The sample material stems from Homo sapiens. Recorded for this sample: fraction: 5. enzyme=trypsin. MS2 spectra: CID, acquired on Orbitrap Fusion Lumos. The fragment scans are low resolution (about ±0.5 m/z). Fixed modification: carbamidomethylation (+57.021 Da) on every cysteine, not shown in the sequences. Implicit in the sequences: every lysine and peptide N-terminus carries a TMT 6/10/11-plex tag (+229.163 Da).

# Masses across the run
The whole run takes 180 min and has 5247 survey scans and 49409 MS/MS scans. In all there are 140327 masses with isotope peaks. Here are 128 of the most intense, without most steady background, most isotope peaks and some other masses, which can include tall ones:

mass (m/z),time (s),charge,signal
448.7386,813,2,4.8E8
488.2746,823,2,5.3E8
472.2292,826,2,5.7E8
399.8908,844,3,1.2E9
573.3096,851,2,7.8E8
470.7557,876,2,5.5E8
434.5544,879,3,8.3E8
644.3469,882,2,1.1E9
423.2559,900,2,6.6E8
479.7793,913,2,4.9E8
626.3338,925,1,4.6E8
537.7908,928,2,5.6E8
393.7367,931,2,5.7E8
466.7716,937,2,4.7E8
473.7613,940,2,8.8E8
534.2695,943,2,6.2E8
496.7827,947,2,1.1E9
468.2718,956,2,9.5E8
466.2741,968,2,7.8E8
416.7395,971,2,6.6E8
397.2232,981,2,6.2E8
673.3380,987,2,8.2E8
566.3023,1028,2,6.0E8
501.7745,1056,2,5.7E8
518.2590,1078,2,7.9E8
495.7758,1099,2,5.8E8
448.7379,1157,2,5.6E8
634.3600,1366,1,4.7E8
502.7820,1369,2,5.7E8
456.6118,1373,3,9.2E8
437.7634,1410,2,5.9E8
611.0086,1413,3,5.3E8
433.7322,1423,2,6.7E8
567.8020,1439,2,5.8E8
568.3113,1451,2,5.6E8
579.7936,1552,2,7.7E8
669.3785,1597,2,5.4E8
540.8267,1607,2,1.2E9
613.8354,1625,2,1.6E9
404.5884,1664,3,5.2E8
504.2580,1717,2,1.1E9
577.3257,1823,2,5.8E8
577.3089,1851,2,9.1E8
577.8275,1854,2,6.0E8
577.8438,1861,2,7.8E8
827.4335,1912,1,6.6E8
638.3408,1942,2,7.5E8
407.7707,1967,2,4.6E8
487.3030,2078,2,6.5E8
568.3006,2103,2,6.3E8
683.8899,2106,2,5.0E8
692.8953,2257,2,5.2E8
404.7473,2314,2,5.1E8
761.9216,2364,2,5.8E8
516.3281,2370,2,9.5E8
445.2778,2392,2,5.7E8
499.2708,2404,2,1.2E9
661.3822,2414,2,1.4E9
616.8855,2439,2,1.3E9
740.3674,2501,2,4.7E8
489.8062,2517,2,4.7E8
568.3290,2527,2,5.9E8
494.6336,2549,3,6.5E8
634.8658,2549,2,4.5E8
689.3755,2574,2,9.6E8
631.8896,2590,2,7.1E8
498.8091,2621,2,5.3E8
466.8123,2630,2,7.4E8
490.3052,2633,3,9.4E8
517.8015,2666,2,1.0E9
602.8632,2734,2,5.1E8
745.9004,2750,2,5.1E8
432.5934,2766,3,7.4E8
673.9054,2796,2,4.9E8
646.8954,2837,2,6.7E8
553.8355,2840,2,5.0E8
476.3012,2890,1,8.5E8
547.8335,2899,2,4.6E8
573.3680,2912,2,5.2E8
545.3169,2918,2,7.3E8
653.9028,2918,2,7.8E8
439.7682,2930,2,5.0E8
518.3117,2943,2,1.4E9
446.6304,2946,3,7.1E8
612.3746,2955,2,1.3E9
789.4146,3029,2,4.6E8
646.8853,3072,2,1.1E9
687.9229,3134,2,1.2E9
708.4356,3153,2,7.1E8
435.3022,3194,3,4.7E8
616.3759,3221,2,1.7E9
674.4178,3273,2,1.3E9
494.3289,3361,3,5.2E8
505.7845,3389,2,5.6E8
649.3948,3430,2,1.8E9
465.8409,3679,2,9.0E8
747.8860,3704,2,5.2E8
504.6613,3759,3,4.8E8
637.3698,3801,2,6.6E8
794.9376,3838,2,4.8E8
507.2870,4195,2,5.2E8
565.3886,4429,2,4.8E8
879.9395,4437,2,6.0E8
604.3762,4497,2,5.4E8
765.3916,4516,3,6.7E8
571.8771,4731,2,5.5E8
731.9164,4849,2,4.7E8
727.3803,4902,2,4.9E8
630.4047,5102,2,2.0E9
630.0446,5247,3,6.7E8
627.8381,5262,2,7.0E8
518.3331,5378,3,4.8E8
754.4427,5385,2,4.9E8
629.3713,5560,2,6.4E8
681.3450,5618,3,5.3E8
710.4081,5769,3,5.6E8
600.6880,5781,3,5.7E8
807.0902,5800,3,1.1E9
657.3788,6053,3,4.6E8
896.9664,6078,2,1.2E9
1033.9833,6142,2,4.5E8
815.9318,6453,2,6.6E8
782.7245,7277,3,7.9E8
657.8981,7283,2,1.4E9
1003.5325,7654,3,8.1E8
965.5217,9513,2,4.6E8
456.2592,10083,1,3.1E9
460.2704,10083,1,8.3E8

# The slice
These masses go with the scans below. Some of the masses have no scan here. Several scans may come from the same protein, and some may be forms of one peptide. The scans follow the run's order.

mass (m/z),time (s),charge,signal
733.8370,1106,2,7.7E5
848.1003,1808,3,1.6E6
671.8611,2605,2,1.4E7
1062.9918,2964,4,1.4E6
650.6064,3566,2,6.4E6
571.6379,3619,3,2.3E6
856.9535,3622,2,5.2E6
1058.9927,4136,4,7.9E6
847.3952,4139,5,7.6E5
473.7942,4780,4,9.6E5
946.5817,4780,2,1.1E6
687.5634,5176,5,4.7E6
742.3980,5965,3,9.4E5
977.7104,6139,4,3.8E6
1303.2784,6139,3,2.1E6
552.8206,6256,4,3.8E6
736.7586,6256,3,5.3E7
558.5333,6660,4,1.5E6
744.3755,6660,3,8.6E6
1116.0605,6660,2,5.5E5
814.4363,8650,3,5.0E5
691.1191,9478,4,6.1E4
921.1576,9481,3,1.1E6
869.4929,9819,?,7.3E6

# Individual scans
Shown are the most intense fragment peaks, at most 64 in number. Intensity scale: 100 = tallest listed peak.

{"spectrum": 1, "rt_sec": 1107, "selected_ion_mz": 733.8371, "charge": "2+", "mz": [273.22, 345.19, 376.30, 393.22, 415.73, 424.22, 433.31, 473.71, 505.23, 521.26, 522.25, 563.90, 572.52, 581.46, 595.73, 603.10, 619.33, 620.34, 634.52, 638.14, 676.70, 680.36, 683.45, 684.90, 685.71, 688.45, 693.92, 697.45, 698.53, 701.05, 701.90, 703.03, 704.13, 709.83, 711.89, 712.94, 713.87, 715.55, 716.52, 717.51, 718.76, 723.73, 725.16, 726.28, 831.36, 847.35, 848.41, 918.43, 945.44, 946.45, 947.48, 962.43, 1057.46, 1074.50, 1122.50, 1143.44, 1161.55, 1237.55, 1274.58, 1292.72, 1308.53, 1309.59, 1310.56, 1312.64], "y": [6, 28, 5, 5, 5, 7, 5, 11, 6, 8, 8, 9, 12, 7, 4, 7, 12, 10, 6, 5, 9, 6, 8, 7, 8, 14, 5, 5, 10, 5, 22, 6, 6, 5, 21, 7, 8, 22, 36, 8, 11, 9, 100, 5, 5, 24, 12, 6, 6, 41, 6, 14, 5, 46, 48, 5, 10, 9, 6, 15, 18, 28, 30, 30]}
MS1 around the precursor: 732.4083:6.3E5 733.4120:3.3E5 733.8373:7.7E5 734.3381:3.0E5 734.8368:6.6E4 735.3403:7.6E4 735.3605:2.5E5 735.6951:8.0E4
Peptide matches:
1. DCNNNVQSMR, probability 99%
Assigned peaks: 345.19 -> b1 | 393.22 -> y3 | 505.23 -> b2 | 521.26 -> y4 | 619.33 -> b3 | 620.34 -> y5 | 725.16 -> parent-H2O++ | 831.36 -> y7-NH3 | 847.35 -> b5 | 848.41 -> y7 | 918.43 -> a6 | 945.44 -> y8-NH3 | 946.45 -> b6 | 947.48 -> b6 isotope | 962.43 -> y8 | 1057.46 -> b7-NH3 | 1074.50 -> b7 | 1122.50 -> y9 | 1143.44 -> b8-H2O | 1161.55 -> b8 | 1274.58 -> b9-H2O | 1292.72 -> b9

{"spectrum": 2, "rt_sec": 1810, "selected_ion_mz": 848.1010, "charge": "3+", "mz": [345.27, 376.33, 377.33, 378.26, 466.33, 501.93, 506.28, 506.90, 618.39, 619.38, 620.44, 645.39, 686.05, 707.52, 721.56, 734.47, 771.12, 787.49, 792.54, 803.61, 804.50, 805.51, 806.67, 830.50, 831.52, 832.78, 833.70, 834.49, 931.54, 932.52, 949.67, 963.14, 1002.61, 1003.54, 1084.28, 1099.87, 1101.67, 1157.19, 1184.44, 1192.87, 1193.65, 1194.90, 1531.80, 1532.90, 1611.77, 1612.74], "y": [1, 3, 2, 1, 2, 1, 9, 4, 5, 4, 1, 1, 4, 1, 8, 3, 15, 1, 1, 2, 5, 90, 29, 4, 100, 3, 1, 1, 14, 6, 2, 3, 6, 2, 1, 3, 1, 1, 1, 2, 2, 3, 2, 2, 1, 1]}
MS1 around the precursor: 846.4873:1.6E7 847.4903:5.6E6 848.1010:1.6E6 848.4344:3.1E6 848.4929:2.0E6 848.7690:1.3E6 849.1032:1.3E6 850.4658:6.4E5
Peptide matches:
1. DSGRPPGDSSGQAVAPSEGANK, probability 90%
Assigned peaks: 345.27 -> b1 | 376.33 -> y1 | 506.28 -> b8++ | 618.39 -> y4 | 645.39 -> b4 | 686.05 -> b12++ | 721.56 -> b13++ | 771.12 -> b14++ | 834.49 -> y6 | 931.54 -> y7 | 932.52 -> y7 isotope | 949.67 -> y18++ | 963.14 -> b18++ | 1002.61 -> y8 | 1003.54 -> y8 isotope | 1099.87 -> y21++ | 1101.67 -> y9 | 1531.80 -> y14 | 1532.90 -> y14 isotope

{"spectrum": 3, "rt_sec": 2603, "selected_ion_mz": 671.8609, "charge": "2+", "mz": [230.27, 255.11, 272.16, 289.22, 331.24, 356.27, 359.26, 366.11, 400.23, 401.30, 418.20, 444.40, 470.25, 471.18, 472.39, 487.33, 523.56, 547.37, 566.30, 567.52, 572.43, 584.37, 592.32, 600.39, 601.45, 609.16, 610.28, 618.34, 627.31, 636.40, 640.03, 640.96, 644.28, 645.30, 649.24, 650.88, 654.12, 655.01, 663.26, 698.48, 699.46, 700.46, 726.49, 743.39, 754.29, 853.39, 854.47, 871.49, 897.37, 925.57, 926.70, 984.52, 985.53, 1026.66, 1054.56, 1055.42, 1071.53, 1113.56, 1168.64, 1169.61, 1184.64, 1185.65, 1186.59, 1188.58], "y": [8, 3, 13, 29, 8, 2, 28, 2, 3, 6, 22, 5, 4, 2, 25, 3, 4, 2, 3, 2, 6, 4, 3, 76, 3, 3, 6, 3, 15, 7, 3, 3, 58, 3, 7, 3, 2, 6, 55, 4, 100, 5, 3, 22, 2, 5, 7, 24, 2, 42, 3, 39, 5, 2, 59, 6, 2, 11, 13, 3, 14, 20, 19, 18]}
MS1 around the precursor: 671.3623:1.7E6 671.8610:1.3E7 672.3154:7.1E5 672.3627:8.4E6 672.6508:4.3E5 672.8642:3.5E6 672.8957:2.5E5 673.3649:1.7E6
Peptide matches:
1. ELQVPEENR, probability 99%
Assigned peaks: 272.16 -> y2-NH3 | 289.22 -> y2 | 331.24 -> a1 | 359.26 -> b1 | 400.23 -> y3-H2O | 401.30 -> y3-NH3 | 418.20 -> y3 | 444.40 -> a2 | 472.39 -> b2 | 547.37 -> y4 | 572.43 -> a3 | 600.39 -> b3 | 601.45 -> b3 isotope | 627.31 -> y5-NH3 | 644.28 -> y5 | 645.30 -> y5 isotope | 663.26 -> parent-H2O++ | 699.46 -> b4 | 700.46 -> b4 isotope | 743.39 -> y6 | 853.39 -> y7-H2O | 854.47 -> y7-NH3 | 871.49 -> y7 | 925.57 -> b6 | 926.70 -> b6 isotope | 984.52 -> y8 | 985.53 -> y8 isotope | 1054.56 -> b7 | 1055.42 -> b7 isotope | 1168.64 -> b8 | 1169.61 -> b8 isotope

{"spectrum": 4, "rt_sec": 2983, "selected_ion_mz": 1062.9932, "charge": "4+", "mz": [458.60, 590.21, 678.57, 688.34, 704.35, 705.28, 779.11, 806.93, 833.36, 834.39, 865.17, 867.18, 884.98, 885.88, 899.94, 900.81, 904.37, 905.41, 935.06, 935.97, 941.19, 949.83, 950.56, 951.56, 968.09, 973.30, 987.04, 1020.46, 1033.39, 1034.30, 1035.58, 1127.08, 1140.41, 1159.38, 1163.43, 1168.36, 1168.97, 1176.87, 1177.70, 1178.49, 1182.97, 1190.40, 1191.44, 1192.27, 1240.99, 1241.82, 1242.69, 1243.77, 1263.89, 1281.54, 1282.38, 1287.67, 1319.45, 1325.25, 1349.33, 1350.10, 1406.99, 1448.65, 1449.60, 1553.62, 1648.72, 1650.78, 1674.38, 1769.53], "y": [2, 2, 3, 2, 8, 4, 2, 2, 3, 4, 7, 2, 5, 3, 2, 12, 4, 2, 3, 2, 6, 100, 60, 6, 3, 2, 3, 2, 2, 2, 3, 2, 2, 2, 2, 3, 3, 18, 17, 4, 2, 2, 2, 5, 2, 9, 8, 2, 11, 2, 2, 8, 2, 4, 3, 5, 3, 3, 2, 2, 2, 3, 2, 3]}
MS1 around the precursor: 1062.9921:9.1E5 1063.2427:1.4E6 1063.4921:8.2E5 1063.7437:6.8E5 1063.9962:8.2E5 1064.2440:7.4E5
Peptide matches:
1. AKQEPEVNGGSGDAVPSGNEVSENM(ox)EEEAENQAESR, probability 90%
Assigned peaks: 704.35 -> y6 | 705.28 -> y6 isotope | 806.93 -> b12++ | 833.36 -> y7 | 884.98 -> y15++ | 904.37 -> y8 | 905.41 -> y8 isotope | 949.83 -> b15++ | 1033.39 -> y9 | 1034.30 -> y9 isotope | 1176.87 -> y21++ | 1349.33 -> b23++

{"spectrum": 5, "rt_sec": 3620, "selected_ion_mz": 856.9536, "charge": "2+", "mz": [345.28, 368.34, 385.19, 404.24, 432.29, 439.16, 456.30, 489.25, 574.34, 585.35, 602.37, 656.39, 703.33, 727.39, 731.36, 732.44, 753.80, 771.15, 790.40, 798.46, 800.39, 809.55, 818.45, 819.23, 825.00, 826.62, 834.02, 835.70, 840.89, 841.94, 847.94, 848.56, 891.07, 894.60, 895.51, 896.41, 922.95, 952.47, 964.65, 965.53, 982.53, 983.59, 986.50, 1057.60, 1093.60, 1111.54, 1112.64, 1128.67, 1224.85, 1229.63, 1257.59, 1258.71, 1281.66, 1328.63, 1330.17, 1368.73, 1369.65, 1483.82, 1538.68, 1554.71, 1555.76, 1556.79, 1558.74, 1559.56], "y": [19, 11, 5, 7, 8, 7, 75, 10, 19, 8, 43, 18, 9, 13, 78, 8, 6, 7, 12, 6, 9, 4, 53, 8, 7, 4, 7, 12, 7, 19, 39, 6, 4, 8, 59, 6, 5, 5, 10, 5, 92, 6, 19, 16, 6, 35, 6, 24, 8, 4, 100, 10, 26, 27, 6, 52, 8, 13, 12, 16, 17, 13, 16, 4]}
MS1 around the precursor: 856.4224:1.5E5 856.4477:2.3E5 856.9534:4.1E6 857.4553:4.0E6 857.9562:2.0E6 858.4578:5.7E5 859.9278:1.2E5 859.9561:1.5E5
Peptide matches:
1. DSGLESPAAAEAPLR, probability 99%
Assigned peaks: 345.28 -> b1 | 385.19 -> y3 | 404.24 -> a2 | 432.29 -> b2 | 456.30 -> y4 | 489.25 -> b3 | 574.34 -> a4 | 585.35 -> y5 | 602.37 -> b4 | 656.39 -> y6 | 703.33 -> a5 | 727.39 -> y7 | 731.36 -> b5 | 732.44 -> b5 isotope | 790.40 -> a6 | 798.46 -> y8 | 800.39 -> b6-H2O | 818.45 -> b6 | 847.94 -> parent-H2O++ | 895.51 -> y9 | 896.41 -> y9 isotope | 982.53 -> y10 | 983.59 -> y10 isotope | 986.50 -> b8 | 1057.60 -> b9 | 1093.60 -> y11-H2O | 1111.54 -> y11 | 1112.64 -> y11 isotope | 1128.67 -> b10 | 1229.63 -> a11 | 1257.59 -> b11 | 1258.71 -> b11 isotope | 1281.66 -> y13 | 1328.63 -> b12 | 1368.73 -> y14 | 1369.65 -> y14 isotope | 1538.68 -> b14

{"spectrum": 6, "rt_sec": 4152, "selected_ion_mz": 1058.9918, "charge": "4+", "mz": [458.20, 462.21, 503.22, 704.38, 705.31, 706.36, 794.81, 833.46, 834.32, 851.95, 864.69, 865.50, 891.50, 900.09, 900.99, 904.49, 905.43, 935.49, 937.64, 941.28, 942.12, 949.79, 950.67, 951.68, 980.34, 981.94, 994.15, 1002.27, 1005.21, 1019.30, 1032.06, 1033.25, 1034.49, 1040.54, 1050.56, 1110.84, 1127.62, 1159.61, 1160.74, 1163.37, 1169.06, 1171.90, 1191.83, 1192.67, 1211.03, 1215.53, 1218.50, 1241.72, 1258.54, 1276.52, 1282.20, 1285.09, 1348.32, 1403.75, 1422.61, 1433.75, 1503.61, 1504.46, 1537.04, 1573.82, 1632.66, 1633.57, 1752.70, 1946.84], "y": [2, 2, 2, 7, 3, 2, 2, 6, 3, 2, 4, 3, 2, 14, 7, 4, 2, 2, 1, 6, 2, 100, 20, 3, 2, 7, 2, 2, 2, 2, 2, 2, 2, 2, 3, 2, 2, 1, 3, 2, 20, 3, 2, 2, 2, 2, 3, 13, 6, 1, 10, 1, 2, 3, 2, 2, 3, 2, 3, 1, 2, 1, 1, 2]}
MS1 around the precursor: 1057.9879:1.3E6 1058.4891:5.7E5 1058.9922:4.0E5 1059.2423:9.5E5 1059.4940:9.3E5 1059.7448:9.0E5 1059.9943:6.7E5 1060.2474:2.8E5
Relative to scan 4, this peptide measures about 16.01 Da lighter. The peaks in common include scan 4's b15++, y6, y7 and y8.
Peptide matches:
1. AKQEPEVNGGSGDAVPSGNEVSENMEEEAENQAESR, probability 90%
Assigned peaks: 462.21 -> y4 | 704.38 -> y6 | 705.31 -> y6 isotope | 833.46 -> y7 | 834.32 -> y7 isotope | 864.69 -> b13++ | 900.09 -> b14++ | 904.49 -> y8 | 905.43 -> y8 isotope | 949.79 -> b15++ | 1191.83 -> b20++ | 1218.50 -> y22++

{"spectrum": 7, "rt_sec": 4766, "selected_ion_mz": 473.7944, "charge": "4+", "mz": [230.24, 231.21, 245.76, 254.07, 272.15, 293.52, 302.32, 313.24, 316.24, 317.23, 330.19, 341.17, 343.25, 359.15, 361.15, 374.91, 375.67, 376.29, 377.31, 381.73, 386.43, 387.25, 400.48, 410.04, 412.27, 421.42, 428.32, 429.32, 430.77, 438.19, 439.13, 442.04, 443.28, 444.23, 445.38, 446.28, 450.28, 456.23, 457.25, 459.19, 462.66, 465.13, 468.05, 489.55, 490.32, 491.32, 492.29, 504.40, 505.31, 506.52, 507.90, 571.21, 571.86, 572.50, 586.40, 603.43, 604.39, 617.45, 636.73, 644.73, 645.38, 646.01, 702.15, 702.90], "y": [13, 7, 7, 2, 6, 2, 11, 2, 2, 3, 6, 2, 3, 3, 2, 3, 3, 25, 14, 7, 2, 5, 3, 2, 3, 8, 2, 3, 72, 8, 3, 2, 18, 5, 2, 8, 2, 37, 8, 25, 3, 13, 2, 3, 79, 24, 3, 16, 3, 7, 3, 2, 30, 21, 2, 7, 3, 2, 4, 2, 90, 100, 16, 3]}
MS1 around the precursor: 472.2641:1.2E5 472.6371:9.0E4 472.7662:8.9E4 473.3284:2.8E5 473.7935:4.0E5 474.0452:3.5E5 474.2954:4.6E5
Peptide matches:
1. KQGLEQFINK, probability 99%
Assigned peaks: 302.32 -> y3++ | 376.29 -> y1 | 443.28 -> b4++ | 490.32 -> y2 | 491.32 -> y2 isotope | 504.40 -> y6++ | 571.86 -> b6++ | 603.43 -> y3 | 604.39 -> y3 isotope | 645.38 -> b7++ | 702.15 -> b8++

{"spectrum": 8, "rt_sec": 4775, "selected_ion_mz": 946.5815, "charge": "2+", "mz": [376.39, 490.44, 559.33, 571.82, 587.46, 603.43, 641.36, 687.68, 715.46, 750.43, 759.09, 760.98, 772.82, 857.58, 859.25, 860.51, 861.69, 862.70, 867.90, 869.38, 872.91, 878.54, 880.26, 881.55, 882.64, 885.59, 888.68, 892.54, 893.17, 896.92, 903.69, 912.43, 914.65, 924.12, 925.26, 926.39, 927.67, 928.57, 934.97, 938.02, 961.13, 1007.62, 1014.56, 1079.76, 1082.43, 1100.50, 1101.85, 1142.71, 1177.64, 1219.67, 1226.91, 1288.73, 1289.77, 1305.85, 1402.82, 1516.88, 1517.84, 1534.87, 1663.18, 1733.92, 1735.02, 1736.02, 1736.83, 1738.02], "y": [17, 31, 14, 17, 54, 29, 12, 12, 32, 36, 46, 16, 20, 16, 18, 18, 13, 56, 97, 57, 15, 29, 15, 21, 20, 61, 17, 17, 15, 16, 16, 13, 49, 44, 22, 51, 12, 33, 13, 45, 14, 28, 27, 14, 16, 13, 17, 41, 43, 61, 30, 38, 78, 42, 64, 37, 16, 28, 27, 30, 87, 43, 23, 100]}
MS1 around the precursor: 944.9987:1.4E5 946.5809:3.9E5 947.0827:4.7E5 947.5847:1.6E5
Same neutral mass as scan 7, in a different charge state and at about the same time. Recurring here: scan 7's b6++, y1, y2 and y3.
Peptide matches:
1. KQGLEQFINK, probability 99%
Assigned peaks: 376.39 -> y1 | 490.44 -> y2 | 559.33 -> a1 | 571.82 -> b6++ | 587.46 -> b1 | 603.43 -> y3 | 715.46 -> b2 | 750.43 -> y4 | 759.09 -> b9++ | 857.58 -> a4 | 860.51 -> y5-H2O | 878.54 -> y5 | 885.59 -> b4 | 1007.62 -> y6 | 1014.56 -> b5 | 1142.71 -> b6 | 1177.64 -> y8 | 1288.73 -> y9-NH3 | 1289.77 -> b7 | 1305.85 -> y9 | 1402.82 -> b8 | 1516.88 -> b9 | 1517.84 -> b9 isotope

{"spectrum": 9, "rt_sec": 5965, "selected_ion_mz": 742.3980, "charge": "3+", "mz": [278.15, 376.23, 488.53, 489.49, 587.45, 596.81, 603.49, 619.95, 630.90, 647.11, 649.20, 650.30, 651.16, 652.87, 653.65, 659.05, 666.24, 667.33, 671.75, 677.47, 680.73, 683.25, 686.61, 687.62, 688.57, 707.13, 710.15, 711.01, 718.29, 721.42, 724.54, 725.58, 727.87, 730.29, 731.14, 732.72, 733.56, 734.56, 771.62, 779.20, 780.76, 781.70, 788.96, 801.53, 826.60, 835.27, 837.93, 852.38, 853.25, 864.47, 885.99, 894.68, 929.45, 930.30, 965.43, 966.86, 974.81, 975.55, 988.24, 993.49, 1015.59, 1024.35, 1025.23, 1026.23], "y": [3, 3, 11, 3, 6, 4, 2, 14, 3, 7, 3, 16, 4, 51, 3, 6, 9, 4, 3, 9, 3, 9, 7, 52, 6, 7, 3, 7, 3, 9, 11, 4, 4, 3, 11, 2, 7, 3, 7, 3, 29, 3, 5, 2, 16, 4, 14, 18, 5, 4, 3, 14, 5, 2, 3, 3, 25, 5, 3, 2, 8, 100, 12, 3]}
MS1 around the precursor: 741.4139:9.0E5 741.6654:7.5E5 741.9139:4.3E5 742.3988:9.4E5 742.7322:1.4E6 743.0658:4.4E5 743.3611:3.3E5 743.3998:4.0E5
Peptide matches:
1. KGIAFPTSISVNNCVC, probability 99%
Assigned peaks: 278.15 -> y2 | 488.53 -> b5++ | 630.90 -> b8++ | 666.24 -> y5 | 667.33 -> y5 isotope | 687.62 -> b9++ | 731.14 -> b10++ | 780.76 -> b11++ | 837.93 -> b12++ | 852.38 -> y7 | 853.25 -> y7 isotope | 894.68 -> b13++ | 965.43 -> y8 | 974.81 -> b14++ | 975.55 -> b5 | 1024.35 -> b15++

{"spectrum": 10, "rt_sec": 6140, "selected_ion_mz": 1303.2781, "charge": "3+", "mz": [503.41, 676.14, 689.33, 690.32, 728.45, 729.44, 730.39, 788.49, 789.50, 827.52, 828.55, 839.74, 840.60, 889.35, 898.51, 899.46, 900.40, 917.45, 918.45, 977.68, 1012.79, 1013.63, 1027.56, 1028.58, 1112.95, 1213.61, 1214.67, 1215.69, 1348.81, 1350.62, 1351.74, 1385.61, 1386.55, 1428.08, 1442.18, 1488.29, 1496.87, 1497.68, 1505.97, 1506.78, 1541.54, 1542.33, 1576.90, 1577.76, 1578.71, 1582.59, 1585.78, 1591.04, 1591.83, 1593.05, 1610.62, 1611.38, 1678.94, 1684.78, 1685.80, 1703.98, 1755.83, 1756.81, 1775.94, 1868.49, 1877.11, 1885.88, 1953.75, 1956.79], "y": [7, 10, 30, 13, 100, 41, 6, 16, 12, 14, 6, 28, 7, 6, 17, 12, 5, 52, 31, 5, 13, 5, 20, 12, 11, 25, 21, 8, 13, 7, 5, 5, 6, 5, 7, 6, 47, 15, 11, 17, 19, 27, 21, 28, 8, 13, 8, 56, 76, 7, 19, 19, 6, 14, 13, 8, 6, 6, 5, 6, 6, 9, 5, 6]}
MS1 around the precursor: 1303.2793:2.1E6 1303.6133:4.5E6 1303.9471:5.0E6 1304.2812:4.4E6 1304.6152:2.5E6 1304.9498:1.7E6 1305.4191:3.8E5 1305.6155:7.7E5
Peptide matches:
1. EGSADVEPNQESLVAEACDTPEHWEAVPQSLAGR, probability 99%
Assigned peaks: 676.14 -> y12++ | 689.33 -> b5 | 690.32 -> b5 isotope | 728.45 -> y7 | 729.44 -> y7 isotope | 788.49 -> b6 | 827.52 -> y8 | 828.55 -> y8 isotope | 839.74 -> y15++ | 898.51 -> y9 | 917.45 -> b7 | 918.45 -> b7 isotope | 1012.79 -> y18++ | 1027.56 -> y10 | 1028.58 -> y10 isotope | 1112.95 -> y20++ | 1213.61 -> y11 | 1214.67 -> y11 isotope | 1350.62 -> y12 | 1351.74 -> y12 isotope | 1385.61 -> b11 | 1505.97 -> b25++ | 1541.54 -> b26++ | 1576.90 -> y14 | 1585.78 -> b13 | 1591.04 -> b27++ | 1610.62 -> y29++ | 1684.78 -> b14 | 1685.80 -> b14 isotope | 1755.83 -> b15 | 1756.81 -> b15 isotope

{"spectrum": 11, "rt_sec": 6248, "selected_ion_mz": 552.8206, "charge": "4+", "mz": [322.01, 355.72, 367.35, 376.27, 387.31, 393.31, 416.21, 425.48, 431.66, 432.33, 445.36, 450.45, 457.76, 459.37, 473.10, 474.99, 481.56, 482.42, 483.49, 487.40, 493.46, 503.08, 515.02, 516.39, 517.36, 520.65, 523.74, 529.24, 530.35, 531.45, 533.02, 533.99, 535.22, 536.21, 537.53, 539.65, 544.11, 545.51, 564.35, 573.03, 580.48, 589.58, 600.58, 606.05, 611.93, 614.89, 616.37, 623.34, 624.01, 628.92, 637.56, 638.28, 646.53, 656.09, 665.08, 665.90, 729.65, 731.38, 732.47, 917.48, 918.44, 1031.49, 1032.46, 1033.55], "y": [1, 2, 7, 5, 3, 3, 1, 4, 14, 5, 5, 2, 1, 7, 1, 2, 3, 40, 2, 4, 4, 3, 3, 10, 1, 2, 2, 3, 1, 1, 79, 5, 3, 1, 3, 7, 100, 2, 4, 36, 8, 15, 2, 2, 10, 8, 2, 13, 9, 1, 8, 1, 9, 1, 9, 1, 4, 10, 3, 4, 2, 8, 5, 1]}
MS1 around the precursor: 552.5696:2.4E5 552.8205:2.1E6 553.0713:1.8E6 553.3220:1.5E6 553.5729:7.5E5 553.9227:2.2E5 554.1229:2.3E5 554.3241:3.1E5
Peptide matches:
1. WISDWNLTTEKK, probability 99%
Assigned peaks: 367.35 -> y2++ | 376.27 -> y1 | 431.66 -> y7+++ or y3++ | 482.42 -> y4++ | 516.39 -> b6++ | 529.24 -> b2 | 530.35 -> b2 isotope | 533.02 -> y5++ | 573.03 -> b7++ | 589.58 -> y6++ | 623.34 -> b8++ | 646.53 -> y7++ | 665.08 -> b9-H2O++ | 731.38 -> b4 | 732.47 -> b4 isotope | 917.48 -> b5 | 918.44 -> b5 isotope | 1031.49 -> b6 | 1032.46 -> b6 isotope

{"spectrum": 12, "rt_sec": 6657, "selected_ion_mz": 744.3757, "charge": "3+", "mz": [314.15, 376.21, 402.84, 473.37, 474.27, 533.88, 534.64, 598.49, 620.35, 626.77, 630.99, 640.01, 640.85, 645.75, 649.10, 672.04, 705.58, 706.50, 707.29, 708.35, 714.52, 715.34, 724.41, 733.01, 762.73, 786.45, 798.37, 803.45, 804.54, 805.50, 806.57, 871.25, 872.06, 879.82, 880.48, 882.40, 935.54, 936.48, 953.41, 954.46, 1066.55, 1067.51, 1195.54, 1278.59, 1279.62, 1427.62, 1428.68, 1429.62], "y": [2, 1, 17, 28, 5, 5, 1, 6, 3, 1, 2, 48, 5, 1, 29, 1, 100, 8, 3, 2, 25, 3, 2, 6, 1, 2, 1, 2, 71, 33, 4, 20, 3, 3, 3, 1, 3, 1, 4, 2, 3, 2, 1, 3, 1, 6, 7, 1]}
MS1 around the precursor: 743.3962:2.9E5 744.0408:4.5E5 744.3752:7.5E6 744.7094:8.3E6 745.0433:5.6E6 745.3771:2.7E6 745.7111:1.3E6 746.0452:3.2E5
Peptide matches:
1. DVCDYAIETMPSFPK, probability 99%
Assigned peaks: 402.84 -> y5++ | 473.37 -> y2 | 474.27 -> y2 isotope | 533.88 -> b7++ | 598.49 -> b8++ | 620.35 -> y3 | 630.99 -> y9-H2O++ | 640.01 -> y9++ | 649.10 -> b9++ | 705.58 -> b10-H2O++ | 714.52 -> b10++ | 786.45 -> y5-H2O | 804.54 -> y5 | 805.50 -> y5 isotope | 871.25 -> b13-H2O++ | 879.82 -> b13++ | 882.40 -> b5 | 953.41 -> b6 | 954.46 -> b6 isotope | 1066.55 -> b7 | 1067.51 -> b7 isotope | 1195.54 -> b8 | 1427.62 -> b10

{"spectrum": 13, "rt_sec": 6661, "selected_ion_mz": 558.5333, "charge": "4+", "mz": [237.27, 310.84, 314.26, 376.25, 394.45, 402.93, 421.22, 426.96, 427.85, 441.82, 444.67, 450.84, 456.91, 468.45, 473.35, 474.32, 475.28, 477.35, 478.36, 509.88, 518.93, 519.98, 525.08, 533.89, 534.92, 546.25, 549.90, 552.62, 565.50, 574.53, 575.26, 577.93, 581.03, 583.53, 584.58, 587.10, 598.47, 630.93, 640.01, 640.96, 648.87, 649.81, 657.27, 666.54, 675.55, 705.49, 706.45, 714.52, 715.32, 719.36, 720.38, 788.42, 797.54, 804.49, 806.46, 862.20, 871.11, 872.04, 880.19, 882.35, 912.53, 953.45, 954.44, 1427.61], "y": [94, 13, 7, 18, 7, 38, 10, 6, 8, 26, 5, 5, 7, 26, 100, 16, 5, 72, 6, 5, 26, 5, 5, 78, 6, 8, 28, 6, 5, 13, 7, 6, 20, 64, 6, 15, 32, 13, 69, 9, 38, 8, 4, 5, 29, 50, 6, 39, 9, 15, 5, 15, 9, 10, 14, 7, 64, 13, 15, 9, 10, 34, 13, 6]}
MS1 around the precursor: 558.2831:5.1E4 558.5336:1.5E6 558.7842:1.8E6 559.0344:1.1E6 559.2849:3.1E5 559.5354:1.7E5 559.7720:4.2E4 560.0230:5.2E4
Same neutral mass as scan 12, at another charge and at about the same time. Shared peaks include that scan's b9++, b10, b10++, b13++, y2, y5, y5++ and y9++.
Peptide matches:
1. DVCDYAIETMPSFPK, probability 99%
Assigned peaks: 237.27 -> y2++ | 310.84 -> y3++ | 376.25 -> y1 | 402.93 -> y5++ | 441.82 -> b5++ | 468.45 -> y6++ | 473.35 -> y2 | 474.32 -> y2 isotope | 477.35 -> b6++ | 509.88 -> y7-H2O++ | 518.93 -> y7++ | 533.89 -> b7++ | 574.53 -> y8-H2O++ | 583.53 -> y8++ | 598.47 -> b8++ | 630.93 -> y9-H2O++ | 640.01 -> y9++ | 648.87 -> b9++ | 666.54 -> y10-H2O++ | 675.55 -> y10++ | 705.49 -> b10-H2O++ | 714.52 -> b10++ | 719.36 -> b4 | 720.38 -> b4 isotope | 797.54 -> b12-H2O++ | 804.49 -> y5 | 806.46 -> b12++ | 871.11 -> b13-H2O++ | 880.19 -> b13++ | 882.35 -> b5 | 953.45 -> b6 | 954.44 -> b6 isotope | 1427.61 -> b10

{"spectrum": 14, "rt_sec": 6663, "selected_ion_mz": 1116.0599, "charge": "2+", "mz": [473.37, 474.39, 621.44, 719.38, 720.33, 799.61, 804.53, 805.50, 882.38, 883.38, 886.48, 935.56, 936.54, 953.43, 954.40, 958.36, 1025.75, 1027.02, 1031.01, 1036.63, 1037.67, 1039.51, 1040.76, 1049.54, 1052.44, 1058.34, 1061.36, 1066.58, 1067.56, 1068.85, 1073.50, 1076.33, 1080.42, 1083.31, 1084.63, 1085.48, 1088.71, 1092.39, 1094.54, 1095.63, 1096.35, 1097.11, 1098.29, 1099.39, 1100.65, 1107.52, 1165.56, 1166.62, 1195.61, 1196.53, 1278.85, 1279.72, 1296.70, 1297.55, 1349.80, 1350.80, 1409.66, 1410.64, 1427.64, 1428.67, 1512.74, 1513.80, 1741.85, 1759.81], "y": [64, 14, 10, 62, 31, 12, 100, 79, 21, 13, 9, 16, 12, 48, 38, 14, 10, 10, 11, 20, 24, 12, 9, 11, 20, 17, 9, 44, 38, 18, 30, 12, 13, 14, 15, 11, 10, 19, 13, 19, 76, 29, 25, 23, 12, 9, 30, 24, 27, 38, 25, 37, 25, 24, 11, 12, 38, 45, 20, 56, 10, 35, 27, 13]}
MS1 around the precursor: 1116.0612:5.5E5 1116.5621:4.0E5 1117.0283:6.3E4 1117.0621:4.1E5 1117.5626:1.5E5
Same neutral mass as scan 12, in a different charge state and at about the same time. The peaks in common include scan 12's b5, b6, b7, b8, b10, y2 and y5.
Peptide matches:
1. DVCDYAIETMPSFPK, probability 99%
Assigned peaks: 473.37 -> y2 | 474.39 -> y2 isotope | 719.38 -> b4 | 720.33 -> b4 isotope | 804.53 -> y5 | 882.38 -> b5 | 883.38 -> b5 isotope | 935.56 -> y6 | 936.54 -> y6 isotope | 953.43 -> b6 | 1036.63 -> y7 | 1066.58 -> b7 | 1067.56 -> b7 isotope | 1165.56 -> y8 | 1166.62 -> y8 isotope | 1195.61 -> b8 | 1278.85 -> y9 | 1296.70 -> b9 | 1297.55 -> b9 isotope | 1349.80 -> y10 | 1409.66 -> b10-H2O | 1427.64 -> b10 | 1512.74 -> y11

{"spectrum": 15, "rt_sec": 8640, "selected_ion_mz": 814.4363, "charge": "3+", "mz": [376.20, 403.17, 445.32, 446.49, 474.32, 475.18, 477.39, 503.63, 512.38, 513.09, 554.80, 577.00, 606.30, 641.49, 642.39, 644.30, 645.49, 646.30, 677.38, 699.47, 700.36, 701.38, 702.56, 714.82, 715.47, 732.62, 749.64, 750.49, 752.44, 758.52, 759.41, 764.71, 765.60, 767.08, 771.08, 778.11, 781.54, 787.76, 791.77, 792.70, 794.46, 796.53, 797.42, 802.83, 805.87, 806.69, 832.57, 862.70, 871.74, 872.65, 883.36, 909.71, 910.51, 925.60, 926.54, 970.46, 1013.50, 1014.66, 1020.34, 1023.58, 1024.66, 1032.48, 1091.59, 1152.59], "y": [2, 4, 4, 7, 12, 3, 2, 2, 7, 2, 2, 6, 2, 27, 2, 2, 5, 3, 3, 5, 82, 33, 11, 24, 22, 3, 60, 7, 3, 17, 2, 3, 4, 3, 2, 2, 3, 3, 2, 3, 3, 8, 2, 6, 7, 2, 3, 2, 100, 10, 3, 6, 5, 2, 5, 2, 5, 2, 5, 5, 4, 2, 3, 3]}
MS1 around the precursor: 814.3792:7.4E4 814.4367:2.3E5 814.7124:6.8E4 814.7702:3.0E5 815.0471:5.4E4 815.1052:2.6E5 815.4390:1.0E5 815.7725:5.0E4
Peptide matches:
1. GASPPISAIEEFSIIPEAPMR, probability 99%
Assigned peaks: 403.17 -> y3 | 445.32 -> b3 | 474.32 -> y4 | 475.18 -> y4 isotope | 641.49 -> b11++ | 645.49 -> y11++ | 700.36 -> y6 | 701.38 -> y6 isotope | 714.82 -> b12++ | 749.64 -> b13-H2O++ | 752.44 -> b6 | 758.52 -> b13++ | 871.74 -> b15++ | 926.54 -> y8 | 1013.50 -> y9 | 1014.66 -> y9 isotope | 1023.58 -> b9 | 1024.66 -> b9 isotope | 1152.59 -> b10

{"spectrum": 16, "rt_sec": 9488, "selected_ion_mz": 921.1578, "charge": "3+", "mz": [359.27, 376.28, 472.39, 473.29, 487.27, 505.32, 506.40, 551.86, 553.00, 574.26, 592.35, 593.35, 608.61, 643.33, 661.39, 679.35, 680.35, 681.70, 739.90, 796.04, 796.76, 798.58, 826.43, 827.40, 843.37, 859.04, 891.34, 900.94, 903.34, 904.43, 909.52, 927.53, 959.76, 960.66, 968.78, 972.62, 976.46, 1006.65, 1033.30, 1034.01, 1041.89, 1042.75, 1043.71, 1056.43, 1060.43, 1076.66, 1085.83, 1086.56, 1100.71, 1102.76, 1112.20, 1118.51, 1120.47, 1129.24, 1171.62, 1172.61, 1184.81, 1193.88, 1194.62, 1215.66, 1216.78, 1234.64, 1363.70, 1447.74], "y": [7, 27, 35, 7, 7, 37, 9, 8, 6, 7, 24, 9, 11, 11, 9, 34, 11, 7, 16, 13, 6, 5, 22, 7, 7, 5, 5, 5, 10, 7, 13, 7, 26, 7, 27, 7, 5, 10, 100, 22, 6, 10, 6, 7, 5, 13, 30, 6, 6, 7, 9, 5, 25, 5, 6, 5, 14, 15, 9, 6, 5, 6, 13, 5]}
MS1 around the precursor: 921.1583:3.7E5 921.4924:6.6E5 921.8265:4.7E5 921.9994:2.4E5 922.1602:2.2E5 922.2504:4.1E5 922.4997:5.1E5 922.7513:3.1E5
Peptide matches:
1. ELPPPPLELFDLDETFSSEK, probability 99%
Assigned peaks: 376.28 -> y1 | 472.39 -> b2 | 473.29 -> b2 isotope | 505.32 -> y2 | 506.40 -> y2 isotope | 574.26 -> y3-H2O | 592.35 -> y3 | 593.35 -> y3 isotope | 643.33 -> y9++ | 661.39 -> y4-H2O | 679.35 -> y4 | 680.35 -> y4 isotope | 739.90 -> b11++ | 796.04 -> b12++ | 826.43 -> y5 | 827.40 -> y5 isotope | 927.53 -> y6 | 959.76 -> b15-H2O++ | 968.78 -> b15++ | 1033.30 -> b16-H2O++ | 1056.43 -> y7 | 1076.66 -> b17-H2O++ | 1085.83 -> b17++ | 1102.76 -> b8 | 1129.24 -> b18++ | 1171.62 -> y8 | 1172.61 -> y8 isotope | 1184.81 -> b19-H2O++ | 1193.88 -> b19++ | 1215.66 -> b9 | 1216.78 -> b9 isotope

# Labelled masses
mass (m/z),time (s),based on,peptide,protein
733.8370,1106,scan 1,DCNNNVQSMR,ARHGEF5
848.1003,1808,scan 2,DSGRPPGDSSGQAVAPSEGANK,ARHGEF5
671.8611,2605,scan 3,ELQVPEENR,ARHGEF5 (or a close relative)
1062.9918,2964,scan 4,AKQEPEVNGGSGDAVPSGNEVSENM(ox)EEEAENQAESR,NASP
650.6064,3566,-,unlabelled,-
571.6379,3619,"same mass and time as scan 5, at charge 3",DSGLESPAAAEAPLR,MINDY2
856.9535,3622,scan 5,DSGLESPAAAEAPLR,MINDY2
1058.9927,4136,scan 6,AKQEPEVNGGSGDAVPSGNEVSENMEEEAENQAESR,NASP
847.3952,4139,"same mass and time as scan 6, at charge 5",AKQEPEVNGGSGDAVPSGNEVSENMEEEAENQAESR,NASP
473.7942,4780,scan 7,KQGLEQFINK,SNX3
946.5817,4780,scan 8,KQGLEQFINK,SNX3
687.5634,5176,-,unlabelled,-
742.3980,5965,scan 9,KGIAFPTSISVNNCVC,PA2G4
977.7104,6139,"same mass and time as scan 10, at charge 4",EGSADVEPNQESLVAEACDTPEHWEAVPQSLAGR,ARHGEF5 (or a close relative)
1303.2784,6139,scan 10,EGSADVEPNQESLVAEACDTPEHWEAVPQSLAGR,ARHGEF5 (or a close relative)
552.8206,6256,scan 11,WISDWNLTTEKK,EIF3M
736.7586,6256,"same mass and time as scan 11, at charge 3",WISDWNLTTEKK,EIF3M
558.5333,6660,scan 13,DVCDYAIETMPSFPK,ARHGEF5 (or a close relative)
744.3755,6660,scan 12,DVCDYAIETMPSFPK,ARHGEF5 (or a close relative)
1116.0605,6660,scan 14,DVCDYAIETMPSFPK,ARHGEF5 (or a close relative)
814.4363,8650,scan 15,GASPPISAIEEFSIIPEAPMR,ARHGEF5 (or a close relative)
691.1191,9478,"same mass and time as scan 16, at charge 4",ELPPPPLELFDLDETFSSEK,IFT52
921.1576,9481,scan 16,ELPPPPLELFDLDETFSSEK,IFT52
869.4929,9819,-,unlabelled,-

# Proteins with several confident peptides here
- Scans 1, 2, 3, 10, 12, 13, 14 and 15: 6 peptides of Rho guanine nucleotide exchange factor 5 (ARHGEF5, Q12774). These scans cover residues 9-29, 66-114, 329-337, 1010-1031 and 1354-1363 of its 1597 residues. 4 of the peptides could also come from a close relative.